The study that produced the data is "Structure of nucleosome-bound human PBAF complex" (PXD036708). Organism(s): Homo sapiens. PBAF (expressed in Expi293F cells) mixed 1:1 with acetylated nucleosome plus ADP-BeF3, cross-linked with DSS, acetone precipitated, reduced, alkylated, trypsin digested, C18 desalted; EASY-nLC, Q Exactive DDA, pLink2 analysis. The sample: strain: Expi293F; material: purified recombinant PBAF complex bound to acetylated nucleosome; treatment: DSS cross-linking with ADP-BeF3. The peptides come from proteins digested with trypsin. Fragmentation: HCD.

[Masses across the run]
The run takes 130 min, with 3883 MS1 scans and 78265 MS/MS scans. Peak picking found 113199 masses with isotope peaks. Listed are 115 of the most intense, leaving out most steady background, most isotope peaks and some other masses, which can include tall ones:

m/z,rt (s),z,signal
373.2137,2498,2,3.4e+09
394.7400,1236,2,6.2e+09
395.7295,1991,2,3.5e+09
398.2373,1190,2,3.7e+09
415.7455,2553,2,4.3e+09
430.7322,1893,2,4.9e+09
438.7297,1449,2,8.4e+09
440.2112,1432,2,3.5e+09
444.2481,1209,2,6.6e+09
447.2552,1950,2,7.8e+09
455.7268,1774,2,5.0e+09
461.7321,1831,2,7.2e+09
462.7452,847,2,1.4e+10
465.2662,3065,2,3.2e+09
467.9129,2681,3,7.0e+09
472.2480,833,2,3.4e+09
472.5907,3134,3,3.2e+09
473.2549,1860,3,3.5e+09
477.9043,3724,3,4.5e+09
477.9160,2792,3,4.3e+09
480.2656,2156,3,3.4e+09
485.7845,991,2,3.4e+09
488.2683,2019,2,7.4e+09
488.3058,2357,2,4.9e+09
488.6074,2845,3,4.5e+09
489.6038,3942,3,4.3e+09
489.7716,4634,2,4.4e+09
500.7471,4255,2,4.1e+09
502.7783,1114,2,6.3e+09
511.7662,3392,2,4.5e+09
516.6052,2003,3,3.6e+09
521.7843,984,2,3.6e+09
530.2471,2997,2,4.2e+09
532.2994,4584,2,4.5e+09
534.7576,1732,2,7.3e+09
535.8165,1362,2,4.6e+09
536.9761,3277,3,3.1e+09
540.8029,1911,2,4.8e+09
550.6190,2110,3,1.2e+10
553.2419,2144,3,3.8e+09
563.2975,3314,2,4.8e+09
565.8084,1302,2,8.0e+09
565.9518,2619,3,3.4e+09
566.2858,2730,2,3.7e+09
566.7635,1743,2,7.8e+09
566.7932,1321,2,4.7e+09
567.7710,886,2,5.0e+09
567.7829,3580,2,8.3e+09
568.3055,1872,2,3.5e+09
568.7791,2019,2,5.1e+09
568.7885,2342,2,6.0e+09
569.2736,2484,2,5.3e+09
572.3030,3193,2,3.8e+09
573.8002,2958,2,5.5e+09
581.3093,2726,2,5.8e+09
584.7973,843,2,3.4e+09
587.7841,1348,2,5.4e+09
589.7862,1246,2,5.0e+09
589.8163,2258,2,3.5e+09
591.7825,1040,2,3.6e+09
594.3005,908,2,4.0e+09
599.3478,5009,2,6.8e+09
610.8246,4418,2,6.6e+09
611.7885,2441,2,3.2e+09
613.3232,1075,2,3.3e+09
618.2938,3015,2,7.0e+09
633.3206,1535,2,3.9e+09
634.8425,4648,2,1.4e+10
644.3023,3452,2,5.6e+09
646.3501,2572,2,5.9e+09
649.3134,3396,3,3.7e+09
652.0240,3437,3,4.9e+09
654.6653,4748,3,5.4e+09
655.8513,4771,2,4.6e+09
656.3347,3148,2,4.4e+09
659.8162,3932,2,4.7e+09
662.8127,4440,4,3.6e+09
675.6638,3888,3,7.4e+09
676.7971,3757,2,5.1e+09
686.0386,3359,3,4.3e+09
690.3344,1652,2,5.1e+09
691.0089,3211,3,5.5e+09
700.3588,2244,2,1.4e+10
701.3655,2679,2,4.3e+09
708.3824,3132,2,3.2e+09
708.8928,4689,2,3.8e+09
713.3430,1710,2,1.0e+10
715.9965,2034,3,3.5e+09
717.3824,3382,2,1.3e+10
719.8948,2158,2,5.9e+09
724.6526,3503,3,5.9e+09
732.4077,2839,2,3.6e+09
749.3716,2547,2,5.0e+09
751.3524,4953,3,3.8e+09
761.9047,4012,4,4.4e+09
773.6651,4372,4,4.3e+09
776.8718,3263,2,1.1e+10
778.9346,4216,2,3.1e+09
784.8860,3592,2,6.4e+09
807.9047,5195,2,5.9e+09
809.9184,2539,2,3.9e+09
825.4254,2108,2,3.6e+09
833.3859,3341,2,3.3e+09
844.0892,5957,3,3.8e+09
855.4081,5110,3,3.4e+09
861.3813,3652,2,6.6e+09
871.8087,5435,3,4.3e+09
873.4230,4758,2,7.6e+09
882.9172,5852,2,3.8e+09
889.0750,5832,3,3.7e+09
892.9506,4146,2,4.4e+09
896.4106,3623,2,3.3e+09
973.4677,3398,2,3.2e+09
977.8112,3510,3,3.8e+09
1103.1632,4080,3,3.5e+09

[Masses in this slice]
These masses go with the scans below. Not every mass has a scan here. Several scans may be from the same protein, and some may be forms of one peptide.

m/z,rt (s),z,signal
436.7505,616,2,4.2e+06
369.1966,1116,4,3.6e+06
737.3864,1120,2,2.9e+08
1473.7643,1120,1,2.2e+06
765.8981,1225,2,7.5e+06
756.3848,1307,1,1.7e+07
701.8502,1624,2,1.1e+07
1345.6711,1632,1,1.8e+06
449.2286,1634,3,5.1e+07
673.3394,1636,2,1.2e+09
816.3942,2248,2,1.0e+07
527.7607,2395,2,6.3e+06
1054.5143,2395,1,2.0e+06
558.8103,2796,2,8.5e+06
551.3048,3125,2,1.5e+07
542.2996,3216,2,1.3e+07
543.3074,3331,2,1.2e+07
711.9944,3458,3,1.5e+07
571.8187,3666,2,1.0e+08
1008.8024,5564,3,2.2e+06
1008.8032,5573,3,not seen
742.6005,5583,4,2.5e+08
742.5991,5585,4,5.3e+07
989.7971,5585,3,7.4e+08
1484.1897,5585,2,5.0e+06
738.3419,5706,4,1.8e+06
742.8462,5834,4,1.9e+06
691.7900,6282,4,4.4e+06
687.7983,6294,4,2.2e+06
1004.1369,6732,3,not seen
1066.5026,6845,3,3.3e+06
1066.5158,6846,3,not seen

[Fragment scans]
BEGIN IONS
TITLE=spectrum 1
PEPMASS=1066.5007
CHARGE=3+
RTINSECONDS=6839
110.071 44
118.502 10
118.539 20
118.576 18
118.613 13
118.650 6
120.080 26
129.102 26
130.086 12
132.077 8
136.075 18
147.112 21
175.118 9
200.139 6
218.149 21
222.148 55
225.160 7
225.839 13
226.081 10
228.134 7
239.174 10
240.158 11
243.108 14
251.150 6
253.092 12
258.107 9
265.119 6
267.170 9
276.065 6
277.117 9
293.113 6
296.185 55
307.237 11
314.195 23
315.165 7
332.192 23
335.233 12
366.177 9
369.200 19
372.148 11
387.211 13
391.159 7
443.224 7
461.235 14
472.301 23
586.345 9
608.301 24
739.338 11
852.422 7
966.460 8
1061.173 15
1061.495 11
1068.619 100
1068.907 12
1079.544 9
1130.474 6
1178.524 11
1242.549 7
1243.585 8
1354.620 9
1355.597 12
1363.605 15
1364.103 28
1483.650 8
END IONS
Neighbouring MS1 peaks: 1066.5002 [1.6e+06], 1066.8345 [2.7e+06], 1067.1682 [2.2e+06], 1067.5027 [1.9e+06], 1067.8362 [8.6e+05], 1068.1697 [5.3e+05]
Call: TKLKN(+0.98)QEYETLDHLEC(+57.02)DLNLMFENAK (more likely than not)
Protein: Protein polybromo-1 (PBRM1, Q86U86), if the peptide is right
What each peak is: 110.071 [H immonium], 120.080 [F immonium], 129.102 [y_1-H2O], 130.086 [y_1-NH3], 136.075 [Y immonium], 147.112 [y_1], 200.139 [y_2-H2O], 218.149 [y_2], 315.165 [y_3-NH3], 332.192 [y_3], 366.177 [int. LDH], 391.159 [int. FEN], 443.224 [y_4-H2O], 461.235 [y_4], 586.345 [b_5], 608.301 [y_5], 739.338 [y_6], 852.422 [y_7], 966.460 [y_8], 1079.544 [y_9], 1242.549 [y_20++], 1354.620 [y_11], 1355.597 [y_22-NH3++], 1364.103 [y_22++], 1483.650 [y_12]

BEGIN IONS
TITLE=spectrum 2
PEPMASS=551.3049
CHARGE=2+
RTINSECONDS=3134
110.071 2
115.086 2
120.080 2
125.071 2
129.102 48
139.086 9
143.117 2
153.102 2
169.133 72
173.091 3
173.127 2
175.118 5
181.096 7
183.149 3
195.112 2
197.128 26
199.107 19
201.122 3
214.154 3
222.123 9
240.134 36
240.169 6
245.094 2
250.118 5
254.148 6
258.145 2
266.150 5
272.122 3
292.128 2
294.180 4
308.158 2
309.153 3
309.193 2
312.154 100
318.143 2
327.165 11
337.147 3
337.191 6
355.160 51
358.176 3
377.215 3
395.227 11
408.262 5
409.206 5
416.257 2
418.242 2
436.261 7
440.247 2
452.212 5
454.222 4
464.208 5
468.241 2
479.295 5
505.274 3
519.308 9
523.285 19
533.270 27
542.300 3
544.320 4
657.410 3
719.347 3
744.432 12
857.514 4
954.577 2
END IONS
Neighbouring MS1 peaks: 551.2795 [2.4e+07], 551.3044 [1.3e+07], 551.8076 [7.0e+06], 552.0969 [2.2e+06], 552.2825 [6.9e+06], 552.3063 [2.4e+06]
Call: M(+15.99)PISLQQIR (highly likely)
Protein: Protein polybromo-1 (PBRM1, Q86U86)
What each peak is: 175.118 [y_1], 181.096 [b_2-CH4SO], 245.094 [b_2], 294.180 [b_3-CH4SO], 358.176 [b_3], 416.257 [y_3], 519.308 [parent-CH4SO++], 542.300 [parent-H2O++], 544.320 [y_4], 657.410 [y_5], 744.432 [y_6], 857.514 [y_7], 954.577 [y_8]

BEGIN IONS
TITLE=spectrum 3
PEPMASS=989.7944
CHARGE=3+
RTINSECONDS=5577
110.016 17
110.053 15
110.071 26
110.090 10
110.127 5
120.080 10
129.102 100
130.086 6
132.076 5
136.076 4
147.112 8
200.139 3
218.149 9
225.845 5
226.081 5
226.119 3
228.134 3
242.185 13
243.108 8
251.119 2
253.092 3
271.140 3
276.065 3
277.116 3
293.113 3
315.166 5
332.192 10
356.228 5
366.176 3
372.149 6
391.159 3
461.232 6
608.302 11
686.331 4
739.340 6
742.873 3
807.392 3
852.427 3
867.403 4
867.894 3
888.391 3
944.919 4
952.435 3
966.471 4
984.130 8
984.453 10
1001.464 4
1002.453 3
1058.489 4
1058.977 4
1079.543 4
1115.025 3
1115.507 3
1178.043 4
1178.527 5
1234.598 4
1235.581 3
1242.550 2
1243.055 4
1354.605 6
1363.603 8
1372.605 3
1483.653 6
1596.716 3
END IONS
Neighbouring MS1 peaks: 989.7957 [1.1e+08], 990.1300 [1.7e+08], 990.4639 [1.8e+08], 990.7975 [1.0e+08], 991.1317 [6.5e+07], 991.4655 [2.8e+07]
Call: LKNQEYETLDHLEC(+57.02)DLNLMFENAK (almost certain)
Protein: Protein polybromo-1 (PBRM1, Q86U86)
What each peak is: 110.071 [H immonium], 120.080 [F immonium], 129.102 [y_1-H2O], 130.086 [y_1-NH3], 136.076 [Y immonium], 147.112 [y_1], 200.139 [y_2-H2O], 218.149 [y_2], 228.134 [int. LN], 242.185 [b_2], 243.108 [int. NQ], 253.092 [int. DH], 276.065 [int. C(+57.02)D], 277.116 [int. FE], 293.113 [int. EY], 315.166 [y_3-NH3], 332.192 [y_3], 356.228 [b_3], 366.176 [int. LDH], 372.149 [int. NQE], 391.159 [int. FEN], 461.232 [y_4], 608.302 [y_5], 686.331 [b_11++], 739.340 [y_6], 742.873 [b_12++], 807.392 [b_13++], 852.427 [y_7], 867.403 [y_14++], 944.919 [b_15++], 966.471 [y_8], 984.130 [parent-NH3+++], 1001.464 [b_16++], 1058.489 [b_17++], 1079.543 [y_9], 1115.025 [b_18++], 1178.043 [y_19++], 1234.598 [b_10], 1242.550 [y_20++], 1243.055 [y_20++ 13C], 1354.605 [y_11], 1363.603 [y_22++], 1483.653 [y_12], 1596.716 [y_13]

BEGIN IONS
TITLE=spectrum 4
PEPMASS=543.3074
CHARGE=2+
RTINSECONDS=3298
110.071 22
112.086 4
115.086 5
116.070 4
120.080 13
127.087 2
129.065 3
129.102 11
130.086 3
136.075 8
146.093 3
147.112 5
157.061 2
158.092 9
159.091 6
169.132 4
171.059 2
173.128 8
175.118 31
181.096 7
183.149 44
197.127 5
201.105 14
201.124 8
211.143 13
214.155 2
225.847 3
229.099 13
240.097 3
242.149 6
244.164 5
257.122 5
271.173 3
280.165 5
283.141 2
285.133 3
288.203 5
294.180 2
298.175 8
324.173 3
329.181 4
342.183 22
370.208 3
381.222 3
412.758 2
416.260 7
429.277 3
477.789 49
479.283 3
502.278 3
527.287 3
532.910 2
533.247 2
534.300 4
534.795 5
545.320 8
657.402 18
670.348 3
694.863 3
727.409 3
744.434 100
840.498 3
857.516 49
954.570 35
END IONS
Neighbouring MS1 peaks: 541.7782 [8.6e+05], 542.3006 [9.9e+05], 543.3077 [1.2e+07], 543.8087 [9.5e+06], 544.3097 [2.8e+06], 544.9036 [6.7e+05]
Against scan 2, this peptide measures about 15.99 Da lighter. Recurring here: scan 2's y_1, y_3, y_5, y_6, y_7 and y_8. Shifted by that mass: scan 2's b_2 to 229.099, b_3 to 342.183.
Call: MPISLQQIR (almost certain)
Protein: Protein polybromo-1 (PBRM1, Q86U86)
What each peak is: 112.086 [R-NH3 immonium], 158.092 [y_1-NH3], 173.128 [int. IS-CO], 175.118 [y_1], 183.149 [int. PI-CO], 201.105 [a_2], 201.124 [int. IS], 211.143 [int. PI], 214.155 [int. LQ-CO], 229.099 [b_2], 242.149 [int. LQ], 257.122 [int. QQ], 271.173 [y_2-NH3], 280.165 [int. PIS-H2O], 288.203 [y_2], 298.175 [int. PIS], 324.173 [b_3-H2O], 329.181 [int. SLQ], 342.183 [b_3], 370.208 [int. LQQ], 416.260 [y_3], 477.789 [y_8++], 527.287 [y_4-NH3], 534.300 [parent-H2O++], 534.795 [parent-NH3++], 657.402 [y_5], 727.409 [y_6-NH3], 744.434 [y_6], 840.498 [y_7-NH3], 857.516 [y_7], 954.570 [y_8]

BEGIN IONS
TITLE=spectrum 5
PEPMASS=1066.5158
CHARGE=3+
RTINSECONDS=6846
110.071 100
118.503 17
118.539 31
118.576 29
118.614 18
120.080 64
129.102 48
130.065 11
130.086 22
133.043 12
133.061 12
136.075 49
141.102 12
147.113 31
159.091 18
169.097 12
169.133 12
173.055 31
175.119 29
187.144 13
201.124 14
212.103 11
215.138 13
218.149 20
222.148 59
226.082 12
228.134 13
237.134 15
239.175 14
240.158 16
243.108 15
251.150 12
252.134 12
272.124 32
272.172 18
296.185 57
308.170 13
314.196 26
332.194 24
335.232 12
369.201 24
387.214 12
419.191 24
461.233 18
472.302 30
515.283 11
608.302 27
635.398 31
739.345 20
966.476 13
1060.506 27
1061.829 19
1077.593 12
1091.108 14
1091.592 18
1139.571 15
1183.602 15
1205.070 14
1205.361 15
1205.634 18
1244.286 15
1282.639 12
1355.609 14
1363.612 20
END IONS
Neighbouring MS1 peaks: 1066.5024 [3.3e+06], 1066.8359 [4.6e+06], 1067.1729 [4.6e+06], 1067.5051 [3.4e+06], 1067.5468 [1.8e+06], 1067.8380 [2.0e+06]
Call: TKLKNQEYETLDHLEC(+57.02)DLNLMFENAK at M+1 (highly likely)
Protein: Protein polybromo-1 (PBRM1, Q86U86)
What each peak is: 110.071 [H immonium], 120.080 [F immonium], 129.102 [y_1-H2O], 130.086 [y_1-NH3], 133.043 [C(cam) immonium], 136.075 [Y immonium], 147.113 [y_1], 201.124 [y_2-NH3], 218.149 [y_2], 332.194 [y_3], 461.233 [y_4], 608.302 [y_5], 739.345 [y_6], 966.476 [y_8], 1060.506 [parent-NH3+++], 1363.612 [y_22++]

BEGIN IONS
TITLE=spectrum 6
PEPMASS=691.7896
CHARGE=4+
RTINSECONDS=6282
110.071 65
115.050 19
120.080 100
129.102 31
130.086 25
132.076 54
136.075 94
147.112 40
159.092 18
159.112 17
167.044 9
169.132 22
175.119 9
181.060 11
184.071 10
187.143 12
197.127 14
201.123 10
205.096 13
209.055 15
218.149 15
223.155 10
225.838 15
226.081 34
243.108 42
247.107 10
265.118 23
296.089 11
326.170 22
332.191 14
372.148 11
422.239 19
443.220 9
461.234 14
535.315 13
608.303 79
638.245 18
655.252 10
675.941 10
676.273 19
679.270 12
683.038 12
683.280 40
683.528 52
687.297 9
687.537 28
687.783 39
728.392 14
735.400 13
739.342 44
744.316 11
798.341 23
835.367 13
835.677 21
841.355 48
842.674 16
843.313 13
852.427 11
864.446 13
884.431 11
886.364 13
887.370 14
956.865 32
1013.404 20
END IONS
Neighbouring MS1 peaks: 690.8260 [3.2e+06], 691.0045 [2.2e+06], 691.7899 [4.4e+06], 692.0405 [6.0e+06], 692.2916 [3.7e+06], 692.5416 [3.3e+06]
Compared with scan 3, the neutral mass is about 203.23 Da lighter. Shared peaks include scan 3's y_1, y_2, y_3, y_4, y_5, y_6 and y_7. Shifted by that mass, divided by the ion's charge: that scan's b_15++ to 843.313 (b_13++ here), b_17++ to 956.865 (b_15++ here), b_18++ to 1013.404 (b_16++ here).
Call: NQEYETLDHLEC(+57.02)DLNLMFENAK, carrying a calcium ion in place of two protons (+37.947 Da) at an undetermined site (highly likely)
Protein: Protein polybromo-1 (PBRM1, Q86U86)
What each peak is: 110.071 [H immonium], 120.080 [F immonium], 129.102 [y_1-H2O], 130.086 [y_1-NH3], 136.075 [Y immonium], 147.112 [y_1], 201.123 [y_2-NH3], 218.149 [y_2], 226.081 [b_2-NH3], 243.108 [b_2], 332.191 [y_3], 372.148 [b_3], 443.220 [y_4-H2O], 461.234 [y_4], 608.303 [y_5], 687.297 [parent-H2O++++], 687.537 [parent-NH3++++], 687.783 [parent-NH3++++ 13C], 739.342 [y_6], 798.341 [y_19+++], 841.355 [y_20+++], 843.313 [b_13++], 852.427 [y_7], 886.364 [y_14++], 956.865 [b_15++], 1013.404 [b_16++]

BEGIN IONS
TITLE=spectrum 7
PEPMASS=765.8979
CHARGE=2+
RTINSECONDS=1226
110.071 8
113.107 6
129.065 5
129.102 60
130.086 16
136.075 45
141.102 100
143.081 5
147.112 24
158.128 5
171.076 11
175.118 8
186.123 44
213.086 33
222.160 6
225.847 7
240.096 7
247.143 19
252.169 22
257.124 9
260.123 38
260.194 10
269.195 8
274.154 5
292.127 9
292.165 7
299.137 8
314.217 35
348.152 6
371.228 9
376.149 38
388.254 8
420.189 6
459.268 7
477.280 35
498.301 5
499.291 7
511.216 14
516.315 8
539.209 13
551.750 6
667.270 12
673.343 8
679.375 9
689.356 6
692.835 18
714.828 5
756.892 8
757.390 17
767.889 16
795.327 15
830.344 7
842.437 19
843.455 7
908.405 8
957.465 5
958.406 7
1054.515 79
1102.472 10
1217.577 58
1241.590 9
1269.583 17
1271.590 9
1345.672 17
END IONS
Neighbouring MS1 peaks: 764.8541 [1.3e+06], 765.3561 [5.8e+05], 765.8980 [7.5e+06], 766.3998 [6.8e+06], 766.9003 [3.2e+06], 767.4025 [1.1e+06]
Call: (+57.02)-KKYPDYYQQIK (more likely than not) or K(+57.02)KYPDYYQQIK (less likely)
Protein: Protein polybromo-1 (PBRM1, Q86U86)
What each peak is for the leading candidate: 129.102 [y_1-H2O], 130.086 [y_1-NH3], 136.075 [Y immonium], 147.112 [y_1], 158.128 [a_1], 186.123 [b_1], 213.086 [int. PD], 257.124 [int. QQ], 260.194 [y_2], 292.127 [int. YQ], 292.165 [int. KY], 314.217 [b_2], 371.228 [y_3-NH3], 376.149 [int. YPD], 388.254 [y_3], 459.268 [b_3-H2O], 477.280 [b_3], 498.301 [y_4-H2O], 516.315 [y_4], 539.209 [int. YPDY], 667.270 [int. PDYYQ], 673.343 [y_10++], 679.375 [y_5], 689.356 [b_5], 756.892 [parent-H2O++], 757.390 [parent-NH3++], 795.327 [int. PDYYQQ], 842.437 [y_6], 957.465 [y_7], 1054.515 [y_8], 1217.577 [y_9], 1271.590 [b_9], 1345.672 [y_10]

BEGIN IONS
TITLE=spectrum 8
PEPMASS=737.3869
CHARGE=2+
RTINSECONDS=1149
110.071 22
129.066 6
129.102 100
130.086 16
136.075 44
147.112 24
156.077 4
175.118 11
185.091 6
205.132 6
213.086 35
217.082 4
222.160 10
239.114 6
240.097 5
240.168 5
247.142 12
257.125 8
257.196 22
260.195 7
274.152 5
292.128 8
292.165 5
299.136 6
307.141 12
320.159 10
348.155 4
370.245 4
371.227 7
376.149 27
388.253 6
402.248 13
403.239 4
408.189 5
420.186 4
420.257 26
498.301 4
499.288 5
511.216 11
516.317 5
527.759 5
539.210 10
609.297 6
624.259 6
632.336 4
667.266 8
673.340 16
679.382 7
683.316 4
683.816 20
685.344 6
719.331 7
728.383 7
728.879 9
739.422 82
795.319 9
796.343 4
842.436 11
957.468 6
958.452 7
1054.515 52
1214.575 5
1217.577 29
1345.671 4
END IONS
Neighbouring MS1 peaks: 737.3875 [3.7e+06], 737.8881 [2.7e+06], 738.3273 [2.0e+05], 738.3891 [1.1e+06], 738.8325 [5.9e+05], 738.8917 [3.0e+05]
Call: KKYPDYYQQIK (almost certain)
Protein: Protein polybromo-1 (PBRM1, Q86U86)
What each peak is: 129.102 [y_1-H2O], 130.086 [y_1-NH3], 136.075 [Y immonium], 147.112 [y_1], 185.091 [int. PD-CO], 213.086 [int. PD], 240.168 [b_2-NH3], 257.125 [int. QQ], 257.196 [b_2], 260.195 [y_2], 292.128 [int. YQ], 292.165 [int. KY], 370.245 [y_3-H2O], 371.227 [y_3-NH3], 376.149 [int. YPD], 388.253 [y_3], 402.248 [b_3-H2O], 420.186 [int. YQQ], 420.257 [b_3], 498.301 [y_4-H2O], 499.288 [y_4-NH3], 527.759 [y_8++], 539.210 [int. YPDY], 609.297 [y_9++], 632.336 [b_5], 667.266 [int. PDYYQ], 673.340 [y_10++], 728.383 [parent-H2O++], 728.879 [parent-NH3++], 842.436 [y_6], 957.468 [y_7], 1054.515 [y_8], 1214.575 [b_9], 1217.577 [y_9], 1345.671 [y_10]

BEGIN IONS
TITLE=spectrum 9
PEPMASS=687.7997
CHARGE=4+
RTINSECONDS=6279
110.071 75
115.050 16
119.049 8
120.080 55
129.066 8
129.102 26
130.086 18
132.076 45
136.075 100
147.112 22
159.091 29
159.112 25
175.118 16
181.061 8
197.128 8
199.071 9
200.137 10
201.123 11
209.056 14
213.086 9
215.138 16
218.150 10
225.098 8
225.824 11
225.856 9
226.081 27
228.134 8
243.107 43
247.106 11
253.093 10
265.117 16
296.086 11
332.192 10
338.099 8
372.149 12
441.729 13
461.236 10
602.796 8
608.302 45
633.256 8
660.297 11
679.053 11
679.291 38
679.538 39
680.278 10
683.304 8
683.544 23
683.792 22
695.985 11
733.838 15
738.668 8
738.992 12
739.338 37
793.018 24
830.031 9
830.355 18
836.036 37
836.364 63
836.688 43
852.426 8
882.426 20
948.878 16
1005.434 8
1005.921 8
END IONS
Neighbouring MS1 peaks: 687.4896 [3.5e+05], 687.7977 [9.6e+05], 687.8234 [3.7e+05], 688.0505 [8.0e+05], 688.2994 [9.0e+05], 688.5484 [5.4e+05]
Call: NQEYETLDHLEC(+57.02)DLNLMFENAK with a sodium ion in place of a proton (+21.982 Da); the site is not settled (about even)
Protein: Protein polybromo-1 (PBRM1, Q86U86), if the peptide is right
What each peak is: 110.071 [H immonium], 120.080 [F immonium], 129.102 [y_1-H2O], 130.086 [y_1-NH3], 136.075 [Y immonium], 147.112 [y_1], 197.128 [int. TL-H2O], 200.137 [y_2-H2O], 201.123 [y_2-NH3], 215.138 [int. TL], 218.150 [y_2], 225.098 [b_2-H2O], 226.081 [b_2-NH3], 228.134 [int. LN], 243.107 [b_2], 247.106 [int. LE(+21.98)-H2O], 253.093 [int. DH], 265.117 [int. LE(+21.98)], 332.192 [y_3], 372.149 [b_3], 461.236 [y_4], 608.302 [y_5], 683.304 [parent-H2O++++], 683.544 [parent-NH3++++], 683.792 [parent-NH3++++ 13C], 738.668 [y_18+++], 739.338 [y_6], 793.018 [y_19+++], 836.036 [y_20+++], 836.364 [y_20+++ 13C], 852.426 [y_7], 948.878 [b_15++], 1005.434 [b_16++]

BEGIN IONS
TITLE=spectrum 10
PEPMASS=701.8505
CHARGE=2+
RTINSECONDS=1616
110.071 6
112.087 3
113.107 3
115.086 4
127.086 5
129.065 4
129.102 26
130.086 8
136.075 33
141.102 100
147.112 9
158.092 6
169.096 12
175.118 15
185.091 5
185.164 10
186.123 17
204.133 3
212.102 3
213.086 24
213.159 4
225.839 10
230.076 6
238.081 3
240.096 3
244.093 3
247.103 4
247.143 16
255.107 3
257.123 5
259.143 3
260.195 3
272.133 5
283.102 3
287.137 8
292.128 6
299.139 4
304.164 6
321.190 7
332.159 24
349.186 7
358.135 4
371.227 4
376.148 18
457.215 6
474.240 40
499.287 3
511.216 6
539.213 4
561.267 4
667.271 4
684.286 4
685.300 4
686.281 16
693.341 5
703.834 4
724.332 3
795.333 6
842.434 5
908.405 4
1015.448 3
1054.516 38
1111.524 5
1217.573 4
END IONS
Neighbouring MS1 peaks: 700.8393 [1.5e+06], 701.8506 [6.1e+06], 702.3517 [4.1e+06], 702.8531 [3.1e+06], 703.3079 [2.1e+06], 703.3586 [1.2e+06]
Relative to scan 8, this peptide measures about 71.07 Da lighter. Shared peaks include scan 8's y_1, y_2, y_6, y_8 and y_9. Shifted by that mass: that scan's b_3 to 349.186 (b_2 here), b_5 to 561.267 (b_4 here).
Call: K(+57.02)YPDYYQQIK (more likely than not) or (+57.02)-KYPDYYQQIK (less likely)
Protein: Protein polybromo-1 (PBRM1, Q86U86)
What each peak is for the leading candidate: 129.102 [y_1-H2O], 130.086 [y_1-NH3], 136.075 [Y immonium], 147.112 [y_1], 260.195 [y_2], 321.190 [a_2], 332.159 [b_2-NH3], 349.186 [b_2], 371.227 [y_3-NH3], 376.148 [int. YPD], 499.287 [y_4-NH3], 539.213 [int. YPDY], 561.267 [b_4], 667.271 [int. PDYYQ], 693.341 [parent-NH3++], 724.332 [b_5], 795.333 [int. PDYYQQ], 842.434 [y_6], 1015.448 [b_7], 1054.516 [y_8], 1217.573 [y_9]

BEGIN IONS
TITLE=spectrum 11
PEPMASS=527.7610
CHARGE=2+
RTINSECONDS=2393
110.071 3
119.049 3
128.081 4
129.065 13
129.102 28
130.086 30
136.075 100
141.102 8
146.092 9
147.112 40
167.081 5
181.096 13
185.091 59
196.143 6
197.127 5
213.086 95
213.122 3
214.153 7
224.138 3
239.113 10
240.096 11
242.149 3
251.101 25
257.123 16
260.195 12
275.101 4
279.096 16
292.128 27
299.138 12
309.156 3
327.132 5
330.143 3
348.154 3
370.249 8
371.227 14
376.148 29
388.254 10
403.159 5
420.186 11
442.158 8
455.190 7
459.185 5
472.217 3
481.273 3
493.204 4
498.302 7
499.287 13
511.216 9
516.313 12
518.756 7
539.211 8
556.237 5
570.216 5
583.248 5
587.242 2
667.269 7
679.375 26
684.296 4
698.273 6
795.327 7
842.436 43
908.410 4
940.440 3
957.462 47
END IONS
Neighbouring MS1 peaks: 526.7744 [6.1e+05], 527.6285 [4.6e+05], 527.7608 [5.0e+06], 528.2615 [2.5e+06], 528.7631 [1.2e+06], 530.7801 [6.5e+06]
Compared with scan 8, this peptide measures about 419.25 Da lighter. Shared peaks include scan 8's y_1, y_2, y_3, y_6 and y_7. Moved by the same mass: scan 8's b_5 to 213.086 (b_2 here), b_9 to 795.327 (b_6 here).
Call: PDYYQQIK (almost certain)
Protein: Protein polybromo-1 (PBRM1, Q86U86)
What each peak is: 129.102 [y_1-H2O], 130.086 [y_1-NH3], 136.075 [Y immonium], 147.112 [y_1], 185.091 [a_2], 213.086 [b_2], 214.153 [int. QI-CO], 242.149 [int. QI], 251.101 [int. DY-CO], 257.123 [int. QQ], 260.195 [y_2], 279.096 [int. DY], 292.128 [int. YQ], 299.138 [int. YY-CO], 327.132 [int. YY], 348.154 [a_3], 371.227 [y_3-NH3], 376.148 [b_3], 388.254 [y_3], 420.186 [int. YQQ], 442.158 [int. DYY], 455.190 [int. YYQ], 498.302 [y_4-H2O], 499.287 [y_4-NH3], 511.216 [a_4], 516.313 [y_4], 518.756 [parent-H2O++], 539.211 [b_4], 570.216 [int. DYYQ], 583.248 [int. YYQQ], 667.269 [b_5], 679.375 [y_5], 795.327 [b_6], 842.436 [y_6], 908.410 [b_7], 940.440 [y_7-NH3], 957.462 [y_7]

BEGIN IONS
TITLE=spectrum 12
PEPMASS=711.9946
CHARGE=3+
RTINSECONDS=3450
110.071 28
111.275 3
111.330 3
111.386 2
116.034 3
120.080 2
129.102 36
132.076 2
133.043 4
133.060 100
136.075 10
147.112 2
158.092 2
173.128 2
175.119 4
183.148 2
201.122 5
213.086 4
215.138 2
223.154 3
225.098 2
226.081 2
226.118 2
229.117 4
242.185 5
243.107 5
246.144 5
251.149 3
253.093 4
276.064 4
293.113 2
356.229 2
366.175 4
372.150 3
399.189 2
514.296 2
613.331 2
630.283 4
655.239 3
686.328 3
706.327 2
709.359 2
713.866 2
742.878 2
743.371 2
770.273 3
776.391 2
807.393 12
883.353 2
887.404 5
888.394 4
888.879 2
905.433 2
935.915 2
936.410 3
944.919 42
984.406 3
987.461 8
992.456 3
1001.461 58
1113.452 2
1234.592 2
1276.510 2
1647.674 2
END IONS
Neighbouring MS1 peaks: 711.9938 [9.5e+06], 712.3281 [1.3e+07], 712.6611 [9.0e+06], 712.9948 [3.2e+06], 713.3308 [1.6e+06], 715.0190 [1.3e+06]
Compared with scan 3, this peptide measures about 833.40 Da lighter. Shared peaks include that scan's b_2, b_3, b_10, b_11++, b_13++, b_15++ and b_16++. Moved by the same mass: scan 3's y_9 to 246.144 (y_2 here).
Call: LKNQEYETLDHLEC(+57.02)DLN (almost certain)
Protein: Protein polybromo-1 (PBRM1, Q86U86)
What each peak is: 110.071 [H immonium], 116.034 [y_1-NH3], 133.043 [C(cam) immonium], 133.060 [y_1], 136.075 [Y immonium], 215.138 [int. TL], 223.154 [int. HL-CO], 225.098 [int. DH-CO], 229.117 [y_2-NH3], 242.185 [b_2], 243.107 [int. NQ], 246.144 [y_2], 251.149 [int. HL], 253.093 [int. DH], 276.064 [int. C(+57.02)D], 293.113 [int. EY], 356.229 [b_3], 366.175 [int. LDH], 372.150 [int. NQE], 613.331 [b_5], 686.328 [b_11++], 776.391 [b_6], 807.393 [b_13++], 883.353 [y_7-NH3], 887.404 [b_14++], 905.433 [b_7], 935.915 [b_15-H2O++], 936.410 [b_15-NH3++], 944.919 [b_15++], 992.456 [b_16-H2O++], 1001.461 [b_16++], 1234.592 [b_10]

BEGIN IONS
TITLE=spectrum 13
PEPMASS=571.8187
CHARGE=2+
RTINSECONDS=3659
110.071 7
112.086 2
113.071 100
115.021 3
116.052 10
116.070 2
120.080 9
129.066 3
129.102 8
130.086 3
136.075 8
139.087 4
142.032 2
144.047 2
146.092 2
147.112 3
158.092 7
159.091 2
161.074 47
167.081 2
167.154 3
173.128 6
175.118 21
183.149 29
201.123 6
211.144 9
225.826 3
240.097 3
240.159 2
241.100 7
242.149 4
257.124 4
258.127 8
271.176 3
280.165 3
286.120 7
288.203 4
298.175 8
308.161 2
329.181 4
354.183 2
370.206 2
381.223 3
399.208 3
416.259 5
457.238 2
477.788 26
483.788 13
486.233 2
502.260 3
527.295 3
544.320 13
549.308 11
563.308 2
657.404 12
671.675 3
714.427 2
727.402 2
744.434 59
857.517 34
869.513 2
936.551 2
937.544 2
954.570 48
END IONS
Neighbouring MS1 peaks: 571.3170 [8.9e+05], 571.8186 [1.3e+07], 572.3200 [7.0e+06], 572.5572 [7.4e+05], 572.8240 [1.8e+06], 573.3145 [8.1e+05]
Relative to scan 4, the neutral mass is about 57.02 Da heavier. The peaks in common include scan 4's y_1, y_2, y_3, y_5, y_6, y_7, y_8 and y_8++. Shifted by that mass: scan 4's b_2 to 286.120, b_3 to 399.208.
Call: (+57.02)-MPISLQQIR (highly likely) or M(+57.02)PISLQQIR (less likely)
Protein: Protein polybromo-1 (PBRM1, Q86U86)
What each peak is for the leading candidate: 112.086 [R-NH3 immonium], 158.092 [y_1-NH3], 161.074 [a_1], 173.128 [int. IS-CO], 175.118 [y_1], 183.149 [int. PI-CO], 201.123 [int. IS], 211.144 [int. PI], 242.149 [int. LQ], 257.124 [int. QQ], 258.127 [a_2], 271.176 [y_2-NH3], 280.165 [int. PIS-H2O], 286.120 [b_2], 288.203 [y_2], 298.175 [int. PIS], 329.181 [int. SLQ], 370.206 [int. LQQ], 399.208 [b_3], 416.259 [y_3], 457.238 [int. SLQQ], 477.788 [y_8++], 486.233 [b_4], 527.295 [y_4-NH3], 544.320 [y_4], 563.308 [parent-NH3++], 657.404 [y_5], 727.402 [y_6-NH3], 744.434 [y_6], 857.517 [y_7], 936.551 [y_8-H2O], 937.544 [y_8-NH3], 954.570 [y_8]

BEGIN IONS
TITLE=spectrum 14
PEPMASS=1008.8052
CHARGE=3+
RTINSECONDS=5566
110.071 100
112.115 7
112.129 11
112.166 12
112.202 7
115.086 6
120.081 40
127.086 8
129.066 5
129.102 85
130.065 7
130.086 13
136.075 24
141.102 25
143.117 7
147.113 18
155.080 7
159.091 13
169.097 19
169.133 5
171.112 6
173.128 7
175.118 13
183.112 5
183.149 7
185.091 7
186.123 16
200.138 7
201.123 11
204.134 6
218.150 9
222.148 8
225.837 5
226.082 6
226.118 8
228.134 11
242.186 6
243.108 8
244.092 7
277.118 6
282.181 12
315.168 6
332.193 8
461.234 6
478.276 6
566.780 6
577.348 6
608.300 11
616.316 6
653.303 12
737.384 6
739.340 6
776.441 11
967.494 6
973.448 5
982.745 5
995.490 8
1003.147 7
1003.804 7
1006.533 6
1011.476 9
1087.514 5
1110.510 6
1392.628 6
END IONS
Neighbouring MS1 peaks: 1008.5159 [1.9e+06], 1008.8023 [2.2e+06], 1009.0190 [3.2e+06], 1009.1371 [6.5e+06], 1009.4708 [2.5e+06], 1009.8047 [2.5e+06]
Call: (+57.02)-LKNQEYETLDHLEC(+57.02)DLNLMFENAK (less likely) or LKNQEYETLDH(+57.02)LEC(+57.02)DLNLMFENAK (less likely)
Protein: Protein polybromo-1 (PBRM1, Q86U86), if the peptide is right
What each peak is for the leading candidate: 110.071 [H immonium], 120.081 [F immonium], 129.102 [y_1-H2O], 130.086 [y_1-NH3], 136.075 [Y immonium], 141.102 [b_2-H2O++], 143.117 [a_1], 147.113 [y_1], 171.112 [b_1], 200.138 [y_2-H2O], 201.123 [y_2-NH3], 218.150 [y_2], 226.082 [int. EN-H2O], 228.134 [int. LN], 243.108 [int. NQ], 244.092 [int. EN], 277.118 [int. FE], 282.181 [b_2-NH3], 315.168 [y_3-NH3], 332.193 [y_3], 461.234 [y_4], 608.300 [y_5], 739.340 [y_6]

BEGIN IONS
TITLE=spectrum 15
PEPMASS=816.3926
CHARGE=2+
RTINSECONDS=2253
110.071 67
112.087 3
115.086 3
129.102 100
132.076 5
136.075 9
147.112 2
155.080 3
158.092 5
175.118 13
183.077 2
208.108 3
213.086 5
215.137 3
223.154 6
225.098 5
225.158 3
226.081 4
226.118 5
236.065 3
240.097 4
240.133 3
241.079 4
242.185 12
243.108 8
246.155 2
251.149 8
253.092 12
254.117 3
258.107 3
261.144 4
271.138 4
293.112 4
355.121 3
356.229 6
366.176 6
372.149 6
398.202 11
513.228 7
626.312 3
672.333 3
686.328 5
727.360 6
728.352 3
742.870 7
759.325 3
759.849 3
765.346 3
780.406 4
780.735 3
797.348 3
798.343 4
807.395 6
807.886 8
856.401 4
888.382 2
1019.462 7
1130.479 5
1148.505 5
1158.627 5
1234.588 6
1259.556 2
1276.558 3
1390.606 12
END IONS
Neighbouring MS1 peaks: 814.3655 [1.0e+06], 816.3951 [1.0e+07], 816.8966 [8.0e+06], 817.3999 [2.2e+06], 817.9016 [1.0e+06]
Against scan 12, this peptide measures about 502.19 Da lighter. The peaks in common include scan 12's b_2, b_3, b_10 and b_11++.
Call: LKNQEYETLDHLE (almost certain)
Protein: Protein polybromo-1 (PBRM1, Q86U86)
What each peak is: 110.071 [H immonium], 136.075 [Y immonium], 215.137 [int. TL], 223.154 [int. HL-CO], 225.098 [int. DH-CO], 225.158 [b_2-NH3], 240.097 [int. QE-H2O], 242.185 [b_2], 243.108 [int. NQ], 251.149 [int. HL], 253.092 [int. DH], 258.107 [int. QE], 261.144 [y_2], 293.112 [int. EY], 356.229 [b_3], 366.176 [int. LDH], 372.149 [int. NQE], 398.202 [y_3], 513.228 [y_4], 626.312 [y_5], 686.328 [b_11++], 727.360 [y_6], 742.870 [b_12++], 759.849 [y_12++], 807.395 [parent-H2O++], 807.886 [parent-NH3++], 856.401 [y_7], 1019.462 [y_8], 1148.505 [y_9], 1234.588 [b_10], 1276.558 [y_10], 1390.606 [y_11]

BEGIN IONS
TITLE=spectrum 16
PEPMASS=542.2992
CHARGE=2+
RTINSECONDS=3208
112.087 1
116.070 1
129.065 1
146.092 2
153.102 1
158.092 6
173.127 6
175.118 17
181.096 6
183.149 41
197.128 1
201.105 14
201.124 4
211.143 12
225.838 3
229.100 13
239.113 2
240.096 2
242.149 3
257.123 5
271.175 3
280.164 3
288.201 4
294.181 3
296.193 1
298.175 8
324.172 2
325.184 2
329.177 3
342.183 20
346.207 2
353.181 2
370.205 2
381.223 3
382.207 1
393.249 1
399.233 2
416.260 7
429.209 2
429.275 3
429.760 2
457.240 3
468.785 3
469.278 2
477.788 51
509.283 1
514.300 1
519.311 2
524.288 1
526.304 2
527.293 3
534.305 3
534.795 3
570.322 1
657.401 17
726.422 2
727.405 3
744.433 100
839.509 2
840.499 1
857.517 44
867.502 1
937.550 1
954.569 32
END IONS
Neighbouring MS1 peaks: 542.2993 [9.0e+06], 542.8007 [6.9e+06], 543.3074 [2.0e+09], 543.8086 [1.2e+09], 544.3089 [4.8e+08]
Call: not identified

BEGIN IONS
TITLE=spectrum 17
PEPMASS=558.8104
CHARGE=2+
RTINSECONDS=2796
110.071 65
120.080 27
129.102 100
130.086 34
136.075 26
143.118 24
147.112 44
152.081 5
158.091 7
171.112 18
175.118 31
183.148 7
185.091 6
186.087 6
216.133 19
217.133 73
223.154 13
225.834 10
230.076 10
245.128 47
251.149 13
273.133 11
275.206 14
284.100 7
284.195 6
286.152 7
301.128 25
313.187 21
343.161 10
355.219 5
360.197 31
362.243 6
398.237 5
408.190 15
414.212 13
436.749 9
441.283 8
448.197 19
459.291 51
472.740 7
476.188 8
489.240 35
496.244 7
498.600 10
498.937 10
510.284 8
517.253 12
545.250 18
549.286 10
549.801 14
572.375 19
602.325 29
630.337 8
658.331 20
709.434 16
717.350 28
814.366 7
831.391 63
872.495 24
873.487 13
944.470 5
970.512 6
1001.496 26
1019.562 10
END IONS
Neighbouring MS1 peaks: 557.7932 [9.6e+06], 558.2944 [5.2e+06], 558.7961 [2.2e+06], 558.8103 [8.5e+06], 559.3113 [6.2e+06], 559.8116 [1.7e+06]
Call: PFYHLPSKK (almost certain)
Protein: Protein polybromo-1 (PBRM1, Q86U86)
What each peak is: 110.071 [H immonium], 120.080 [F immonium], 129.102 [y_1-H2O], 130.086 [y_1-NH3], 136.075 [Y immonium], 147.112 [y_1], 185.091 [int. PS], 216.133 [int. SK], 217.133 [a_2], 223.154 [int. HL-CO], 245.128 [b_2], 251.149 [int. HL], 273.133 [int. YH-CO], 275.206 [y_2], 301.128 [int. YH], 313.187 [int. PSK], 355.219 [y_6++], 362.243 [y_3], 408.190 [b_3], 414.212 [int. YHL], 436.749 [y_7++], 441.283 [y_4-H2O], 448.197 [int. FYH], 459.291 [y_4], 510.284 [y_8++], 517.253 [a_4], 545.250 [b_4], 549.801 [parent-H2O++], 572.375 [y_5], 630.337 [a_5], 658.331 [b_5], 709.434 [y_6], 872.495 [y_7], 970.512 [b_8], 1019.562 [y_8]

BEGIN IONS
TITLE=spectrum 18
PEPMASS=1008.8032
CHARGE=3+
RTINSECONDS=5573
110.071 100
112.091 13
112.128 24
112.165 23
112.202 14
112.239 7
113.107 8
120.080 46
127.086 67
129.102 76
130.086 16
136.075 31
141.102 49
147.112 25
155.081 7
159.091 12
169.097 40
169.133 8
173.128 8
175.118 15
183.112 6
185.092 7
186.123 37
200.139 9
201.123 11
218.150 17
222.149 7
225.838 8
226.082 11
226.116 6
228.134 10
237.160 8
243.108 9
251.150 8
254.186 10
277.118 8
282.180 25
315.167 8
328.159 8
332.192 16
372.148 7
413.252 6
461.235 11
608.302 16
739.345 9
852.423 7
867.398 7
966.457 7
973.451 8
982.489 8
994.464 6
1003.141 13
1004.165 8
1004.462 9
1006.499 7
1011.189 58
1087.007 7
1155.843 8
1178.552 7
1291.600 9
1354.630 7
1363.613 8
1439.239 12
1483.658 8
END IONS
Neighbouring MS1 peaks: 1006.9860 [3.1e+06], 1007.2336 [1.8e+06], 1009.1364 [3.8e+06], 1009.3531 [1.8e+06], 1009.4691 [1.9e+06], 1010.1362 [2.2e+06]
Call: (+57.02)-LKNQEYETLDHLEC(+57.02)DLNLMFENAK (about even) or LK(+57.02)NQEYETLDHLEC(+57.02)DLNLMFENAK (less likely)
Protein: Protein polybromo-1 (PBRM1, Q86U86), if the peptide is right
What each peak is for the leading candidate: 110.071 [H immonium], 120.080 [F immonium], 129.102 [y_1-H2O], 130.086 [y_1-NH3], 136.075 [Y immonium], 141.102 [b_2-H2O++], 147.112 [y_1], 200.139 [y_2-H2O], 201.123 [y_2-NH3], 218.150 [y_2], 228.134 [int. LN], 243.108 [int. NQ], 251.150 [int. HL], 277.118 [int. FE], 282.180 [b_2-NH3], 315.167 [y_3-NH3], 332.192 [y_3], 372.148 [int. NQE], 413.252 [b_3], 461.235 [y_4], 608.302 [y_5], 739.345 [y_6], 852.423 [y_7], 867.398 [y_14++], 966.457 [y_8], 973.451 [b_15++], 1003.141 [parent-NH3+++], 1087.007 [b_17++], 1291.600 [b_10], 1354.630 [y_11], 1363.613 [y_22++], 1483.658 [y_12]

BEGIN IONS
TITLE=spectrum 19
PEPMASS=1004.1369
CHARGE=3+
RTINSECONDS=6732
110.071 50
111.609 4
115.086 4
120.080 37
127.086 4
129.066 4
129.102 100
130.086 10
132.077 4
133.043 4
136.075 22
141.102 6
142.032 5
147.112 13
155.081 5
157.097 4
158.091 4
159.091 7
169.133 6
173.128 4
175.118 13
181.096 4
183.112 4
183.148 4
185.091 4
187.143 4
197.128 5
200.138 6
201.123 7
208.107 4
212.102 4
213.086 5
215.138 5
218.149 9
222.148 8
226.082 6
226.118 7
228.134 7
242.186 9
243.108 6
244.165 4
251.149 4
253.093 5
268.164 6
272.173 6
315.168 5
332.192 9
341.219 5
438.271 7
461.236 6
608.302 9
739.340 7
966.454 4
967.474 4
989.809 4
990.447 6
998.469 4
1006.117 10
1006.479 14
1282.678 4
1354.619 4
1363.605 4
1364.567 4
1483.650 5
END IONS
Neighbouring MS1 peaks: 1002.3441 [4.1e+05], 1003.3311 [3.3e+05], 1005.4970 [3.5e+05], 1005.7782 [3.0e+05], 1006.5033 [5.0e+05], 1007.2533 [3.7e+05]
Call: not identified

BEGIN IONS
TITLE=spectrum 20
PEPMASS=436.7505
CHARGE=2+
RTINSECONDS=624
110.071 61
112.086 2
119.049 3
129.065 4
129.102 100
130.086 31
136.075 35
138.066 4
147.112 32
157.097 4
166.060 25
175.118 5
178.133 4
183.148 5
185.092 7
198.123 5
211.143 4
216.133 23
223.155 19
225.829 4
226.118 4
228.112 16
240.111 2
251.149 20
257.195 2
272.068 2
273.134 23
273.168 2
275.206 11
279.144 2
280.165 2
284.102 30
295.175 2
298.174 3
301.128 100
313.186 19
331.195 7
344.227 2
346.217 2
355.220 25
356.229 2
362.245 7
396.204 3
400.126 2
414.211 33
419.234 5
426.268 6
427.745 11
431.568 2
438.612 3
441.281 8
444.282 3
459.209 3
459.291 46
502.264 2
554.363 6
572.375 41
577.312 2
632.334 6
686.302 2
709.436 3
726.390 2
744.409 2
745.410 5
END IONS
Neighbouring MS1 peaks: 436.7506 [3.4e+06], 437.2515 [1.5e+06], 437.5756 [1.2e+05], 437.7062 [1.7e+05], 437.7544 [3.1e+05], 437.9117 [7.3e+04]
Compared with scan 17, the neutral mass is about 244.12 Da lighter. The peaks in common include scan 17's y_1, y_2, y_4, y_5, y_6 and y_6++. Moved by the same mass: that scan's b_4 to 301.128 (b_2 here), b_5 to 414.211 (b_3 here), b_8 to 726.390 (b_6 here).
Call: YHLPSKK (almost certain)
Protein: Protein polybromo-1 (PBRM1, Q86U86)
What each peak is: 110.071 [H immonium], 129.102 [y_1-H2O], 130.086 [y_1-NH3], 136.075 [Y immonium], 147.112 [y_1], 157.097 [int. PS-CO], 183.148 [int. LP-CO], 185.092 [int. PS], 198.123 [int. SK-H2O], 211.143 [int. LP], 216.133 [int. SK], 223.155 [int. HL-CO], 251.149 [int. HL], 257.195 [y_2-H2O], 273.134 [a_2], 275.206 [y_2], 280.165 [int. LPS-H2O], 295.175 [int. PSK-H2O], 298.174 [int. LPS], 301.128 [b_2], 313.186 [int. PSK], 344.227 [y_3-H2O], 346.217 [y_6-H2O++], 355.220 [y_6++], 396.204 [b_3-H2O], 414.211 [b_3], 426.268 [int. LPSK], 427.745 [parent-H2O++], 441.281 [y_4-H2O], 459.291 [y_4], 554.363 [y_5-H2O], 572.375 [y_5], 709.436 [y_6], 726.390 [b_6]

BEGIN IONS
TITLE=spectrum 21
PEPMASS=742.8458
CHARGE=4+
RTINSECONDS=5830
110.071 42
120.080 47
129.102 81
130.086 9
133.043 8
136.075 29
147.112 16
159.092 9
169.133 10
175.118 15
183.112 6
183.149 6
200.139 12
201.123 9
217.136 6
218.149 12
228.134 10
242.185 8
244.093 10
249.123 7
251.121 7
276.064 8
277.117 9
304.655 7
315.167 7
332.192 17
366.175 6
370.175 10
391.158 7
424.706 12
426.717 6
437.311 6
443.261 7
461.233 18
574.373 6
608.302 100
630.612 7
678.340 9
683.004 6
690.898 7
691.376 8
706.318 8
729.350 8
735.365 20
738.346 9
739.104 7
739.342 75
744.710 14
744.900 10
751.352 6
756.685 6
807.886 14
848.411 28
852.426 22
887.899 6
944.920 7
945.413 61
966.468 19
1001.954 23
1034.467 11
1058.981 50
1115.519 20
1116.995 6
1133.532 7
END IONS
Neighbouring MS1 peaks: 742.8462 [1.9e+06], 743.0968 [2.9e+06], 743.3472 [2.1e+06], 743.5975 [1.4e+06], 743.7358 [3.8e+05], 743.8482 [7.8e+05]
Relative to scan 3, this peptide measures about 0.99 Da heavier. The peaks in common include scan 3's y_1, y_2, y_3, y_4, y_5, y_6, y_7 and y_8. Shifted by that mass, divided by the ion's charge: that scan's b_13++ to 807.886, b_15++ to 945.413, b_16++ to 1001.954, b_17++ to 1058.981, b_18++ to 1115.519.
Call: LKN(+0.98)QEYETLDHLEC(+57.02)DLNLMFENAK (more likely than not) or LKNQ(+0.98)EYETLDHLEC(+57.02)DLNLMFENAK (less likely)
Protein: Protein polybromo-1 (PBRM1, Q86U86)
What each peak is for the leading candidate: 110.071 [H immonium], 120.080 [F immonium], 129.102 [y_1-H2O], 130.086 [y_1-NH3], 133.043 [C(cam) immonium], 136.075 [Y immonium], 147.112 [y_1], 200.139 [y_2-H2O], 201.123 [y_2-NH3], 218.149 [y_2], 228.134 [int. LN], 242.185 [b_2], 244.093 [int. N(+0.98)Q], 249.123 [int. FE-CO], 276.064 [int. C(+57.02)D], 277.117 [int. FE], 304.655 [y_5++], 315.167 [y_3-NH3], 332.192 [y_3], 366.175 [int. LDH], 370.175 [y_6++], 391.158 [int. FEN], 426.717 [y_7++], 461.233 [y_4], 608.302 [y_5], 630.612 [b_15+++], 706.318 [b_17+++], 738.346 [parent-H2O++++], 739.342 [y_6], 807.886 [b_13++], 852.426 [y_7], 887.899 [b_14++], 945.413 [b_15++], 966.468 [y_8], 1001.954 [b_16++], 1058.981 [b_17++], 1115.519 [b_18++]

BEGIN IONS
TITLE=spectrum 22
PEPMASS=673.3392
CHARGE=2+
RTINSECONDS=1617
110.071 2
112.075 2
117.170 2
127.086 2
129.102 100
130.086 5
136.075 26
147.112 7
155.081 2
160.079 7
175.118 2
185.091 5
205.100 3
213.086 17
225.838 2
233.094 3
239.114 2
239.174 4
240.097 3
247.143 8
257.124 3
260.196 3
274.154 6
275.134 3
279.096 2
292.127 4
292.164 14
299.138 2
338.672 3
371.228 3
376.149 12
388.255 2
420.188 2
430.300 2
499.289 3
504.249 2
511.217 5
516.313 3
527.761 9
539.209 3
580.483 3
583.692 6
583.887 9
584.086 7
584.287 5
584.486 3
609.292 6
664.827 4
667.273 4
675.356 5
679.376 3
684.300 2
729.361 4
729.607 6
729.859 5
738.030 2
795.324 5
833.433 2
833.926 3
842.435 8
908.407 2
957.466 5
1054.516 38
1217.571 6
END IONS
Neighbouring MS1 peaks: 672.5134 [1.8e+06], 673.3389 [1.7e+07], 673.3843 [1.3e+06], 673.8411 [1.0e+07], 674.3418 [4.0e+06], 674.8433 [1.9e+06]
Compared with scan 8, the neutral mass is about 128.10 Da lighter. Recurring here: that scan's y_2, y_3, y_6, y_7, y_8, y_8++, y_9 and y_9++. Shifted by that mass: that scan's b_3 to 292.164 (b_2 here), b_5 to 504.249 (b_4 here).
Call: KYPDYYQQIK (almost certain)
Protein: Protein polybromo-1 (PBRM1, Q86U86)
What each peak is: 129.102 [y_1-H2O], 130.086 [y_1-NH3], 136.075 [Y immonium], 147.112 [y_1], 260.196 [y_2], 274.154 [b_2-H2O], 275.134 [b_2-NH3], 292.164 [b_2], 371.228 [y_3-NH3], 376.149 [int. YPD], 388.255 [y_3], 420.188 [int. YQQ], 499.289 [y_4-NH3], 504.249 [b_4], 516.313 [y_4], 527.761 [y_8++], 539.209 [int. YPDY], 609.292 [y_9++], 664.827 [parent-NH3++], 667.273 [int. PDYYQ], 679.376 [y_5], 795.324 [int. PDYYQQ], 842.435 [y_6], 957.466 [y_7], 1054.516 [y_8], 1217.571 [y_9]

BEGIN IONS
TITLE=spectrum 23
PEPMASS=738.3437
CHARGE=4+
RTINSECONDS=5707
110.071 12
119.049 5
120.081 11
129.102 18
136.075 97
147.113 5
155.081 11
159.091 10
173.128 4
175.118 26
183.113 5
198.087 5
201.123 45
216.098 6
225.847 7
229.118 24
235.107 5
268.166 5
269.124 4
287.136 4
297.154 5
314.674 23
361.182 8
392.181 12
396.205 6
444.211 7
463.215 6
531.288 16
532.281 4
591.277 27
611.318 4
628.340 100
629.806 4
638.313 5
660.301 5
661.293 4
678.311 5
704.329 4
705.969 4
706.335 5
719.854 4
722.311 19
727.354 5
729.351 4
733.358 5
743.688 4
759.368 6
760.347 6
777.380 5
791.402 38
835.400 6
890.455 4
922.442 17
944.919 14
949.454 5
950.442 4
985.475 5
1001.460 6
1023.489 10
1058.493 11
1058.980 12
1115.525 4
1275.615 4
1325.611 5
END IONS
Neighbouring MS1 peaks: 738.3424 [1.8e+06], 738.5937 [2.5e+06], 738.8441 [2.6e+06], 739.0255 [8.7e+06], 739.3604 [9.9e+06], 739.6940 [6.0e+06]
Call: LKNQEYETLDHLEC(+57.02)DLNLMFEN(-17.03)AK (less likely)
Protein: Protein polybromo-1 (PBRM1, Q86U86), if the peptide is right
What each peak is: 110.071 [H immonium], 120.081 [F immonium], 129.102 [y_1-H2O], 136.075 [Y immonium], 147.113 [y_1], 201.123 [y_2-NH3], 287.136 [y_5-H2O++], 297.154 [y_3-H2O], 444.211 [y_4], 591.277 [y_5], 660.301 [y_11-H2O++], 722.311 [y_6], 743.688 [b_18+++], 759.368 [b_6-NH3], 835.400 [y_7], 944.919 [b_15++], 949.454 [y_8], 1001.460 [b_16++], 1023.489 [y_17++], 1058.493 [b_17++]

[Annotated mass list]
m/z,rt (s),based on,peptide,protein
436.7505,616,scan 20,YHLPSKK,PBRM1
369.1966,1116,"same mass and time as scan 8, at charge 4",KKYPDYYQQIK,PBRM1
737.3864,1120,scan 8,KKYPDYYQQIK,PBRM1
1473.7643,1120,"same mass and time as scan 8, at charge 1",KKYPDYYQQIK,PBRM1
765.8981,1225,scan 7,(+57.02)-KKYPDYYQQIK (site uncertain),PBRM1
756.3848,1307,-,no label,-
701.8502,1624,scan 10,K(+57.02)YPDYYQQIK (site uncertain),PBRM1
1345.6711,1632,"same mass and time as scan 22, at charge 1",KYPDYYQQIK,PBRM1
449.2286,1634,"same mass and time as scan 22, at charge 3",KYPDYYQQIK,PBRM1
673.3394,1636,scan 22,KYPDYYQQIK,PBRM1
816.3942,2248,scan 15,LKNQEYETLDHLE,PBRM1
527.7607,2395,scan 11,PDYYQQIK,PBRM1
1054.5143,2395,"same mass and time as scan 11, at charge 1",PDYYQQIK,PBRM1
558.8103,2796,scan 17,PFYHLPSKK,PBRM1
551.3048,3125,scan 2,M(+15.99)PISLQQIR,PBRM1
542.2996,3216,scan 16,no label,-
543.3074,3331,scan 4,MPISLQQIR,PBRM1
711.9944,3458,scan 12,LKNQEYETLDHLEC(+57.02)DLN,PBRM1
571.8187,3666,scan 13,(+57.02)-MPISLQQIR (site uncertain),PBRM1
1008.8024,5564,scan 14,(+57.02)-LKNQEYETLDHLEC(+57.02)DLNLMFENAK (only a guess),"PBRM1, if the peptide is right"
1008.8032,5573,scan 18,(+57.02)-LKNQEYETLDHLEC(+57.02)DLNLMFENAK (only a guess),"PBRM1, if the peptide is right"
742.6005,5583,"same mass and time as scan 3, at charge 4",LKNQEYETLDHLEC(+57.02)DLNLMFENAK,PBRM1
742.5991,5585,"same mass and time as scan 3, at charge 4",LKNQEYETLDHLEC(+57.02)DLNLMFENAK,PBRM1
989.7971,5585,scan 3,LKNQEYETLDHLEC(+57.02)DLNLMFENAK,PBRM1
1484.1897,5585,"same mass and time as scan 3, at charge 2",LKNQEYETLDHLEC(+57.02)DLNLMFENAK,PBRM1
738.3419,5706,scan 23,LKNQEYETLDHLEC(+57.02)DLNLMFEN(-17.03)AK (only a guess),"PBRM1, if the peptide is right"
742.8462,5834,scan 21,LKN(+0.98)QEYETLDHLEC(+57.02)DLNLMFENAK (site uncertain),PBRM1
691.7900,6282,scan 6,"NQEYETLDHLEC(+57.02)DLNLMFENAK plus a calcium ion in place of two protons (+37.947 Da), site not determined",PBRM1
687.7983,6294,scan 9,"NQEYETLDHLEC(+57.02)DLNLMFENAK, carrying a sodium ion in place of a proton (+21.982 Da) at an undetermined site (only a guess)","PBRM1, if the peptide is right"
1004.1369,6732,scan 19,no label,-
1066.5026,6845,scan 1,TKLKN(+0.98)QEYETLDHLEC(+57.02)DLNLMFENAK (uncertain),"PBRM1, if the peptide is right"
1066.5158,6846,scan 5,TKLKNQEYETLDHLEC(+57.02)DLNLMFENAK at M+1,PBRM1

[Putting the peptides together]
- Scans 2, 3, 4, 5, 6, 7, 8, 10, 11, 12, 13, 15, 17, 20, 21 and 22: 11 peptides of Protein polybromo-1 (PBRM1, Q86U86). These scans cover residues 407-460 of its 1689 residues. Scans 1, 9, 14, 18 and 23 may belong here too.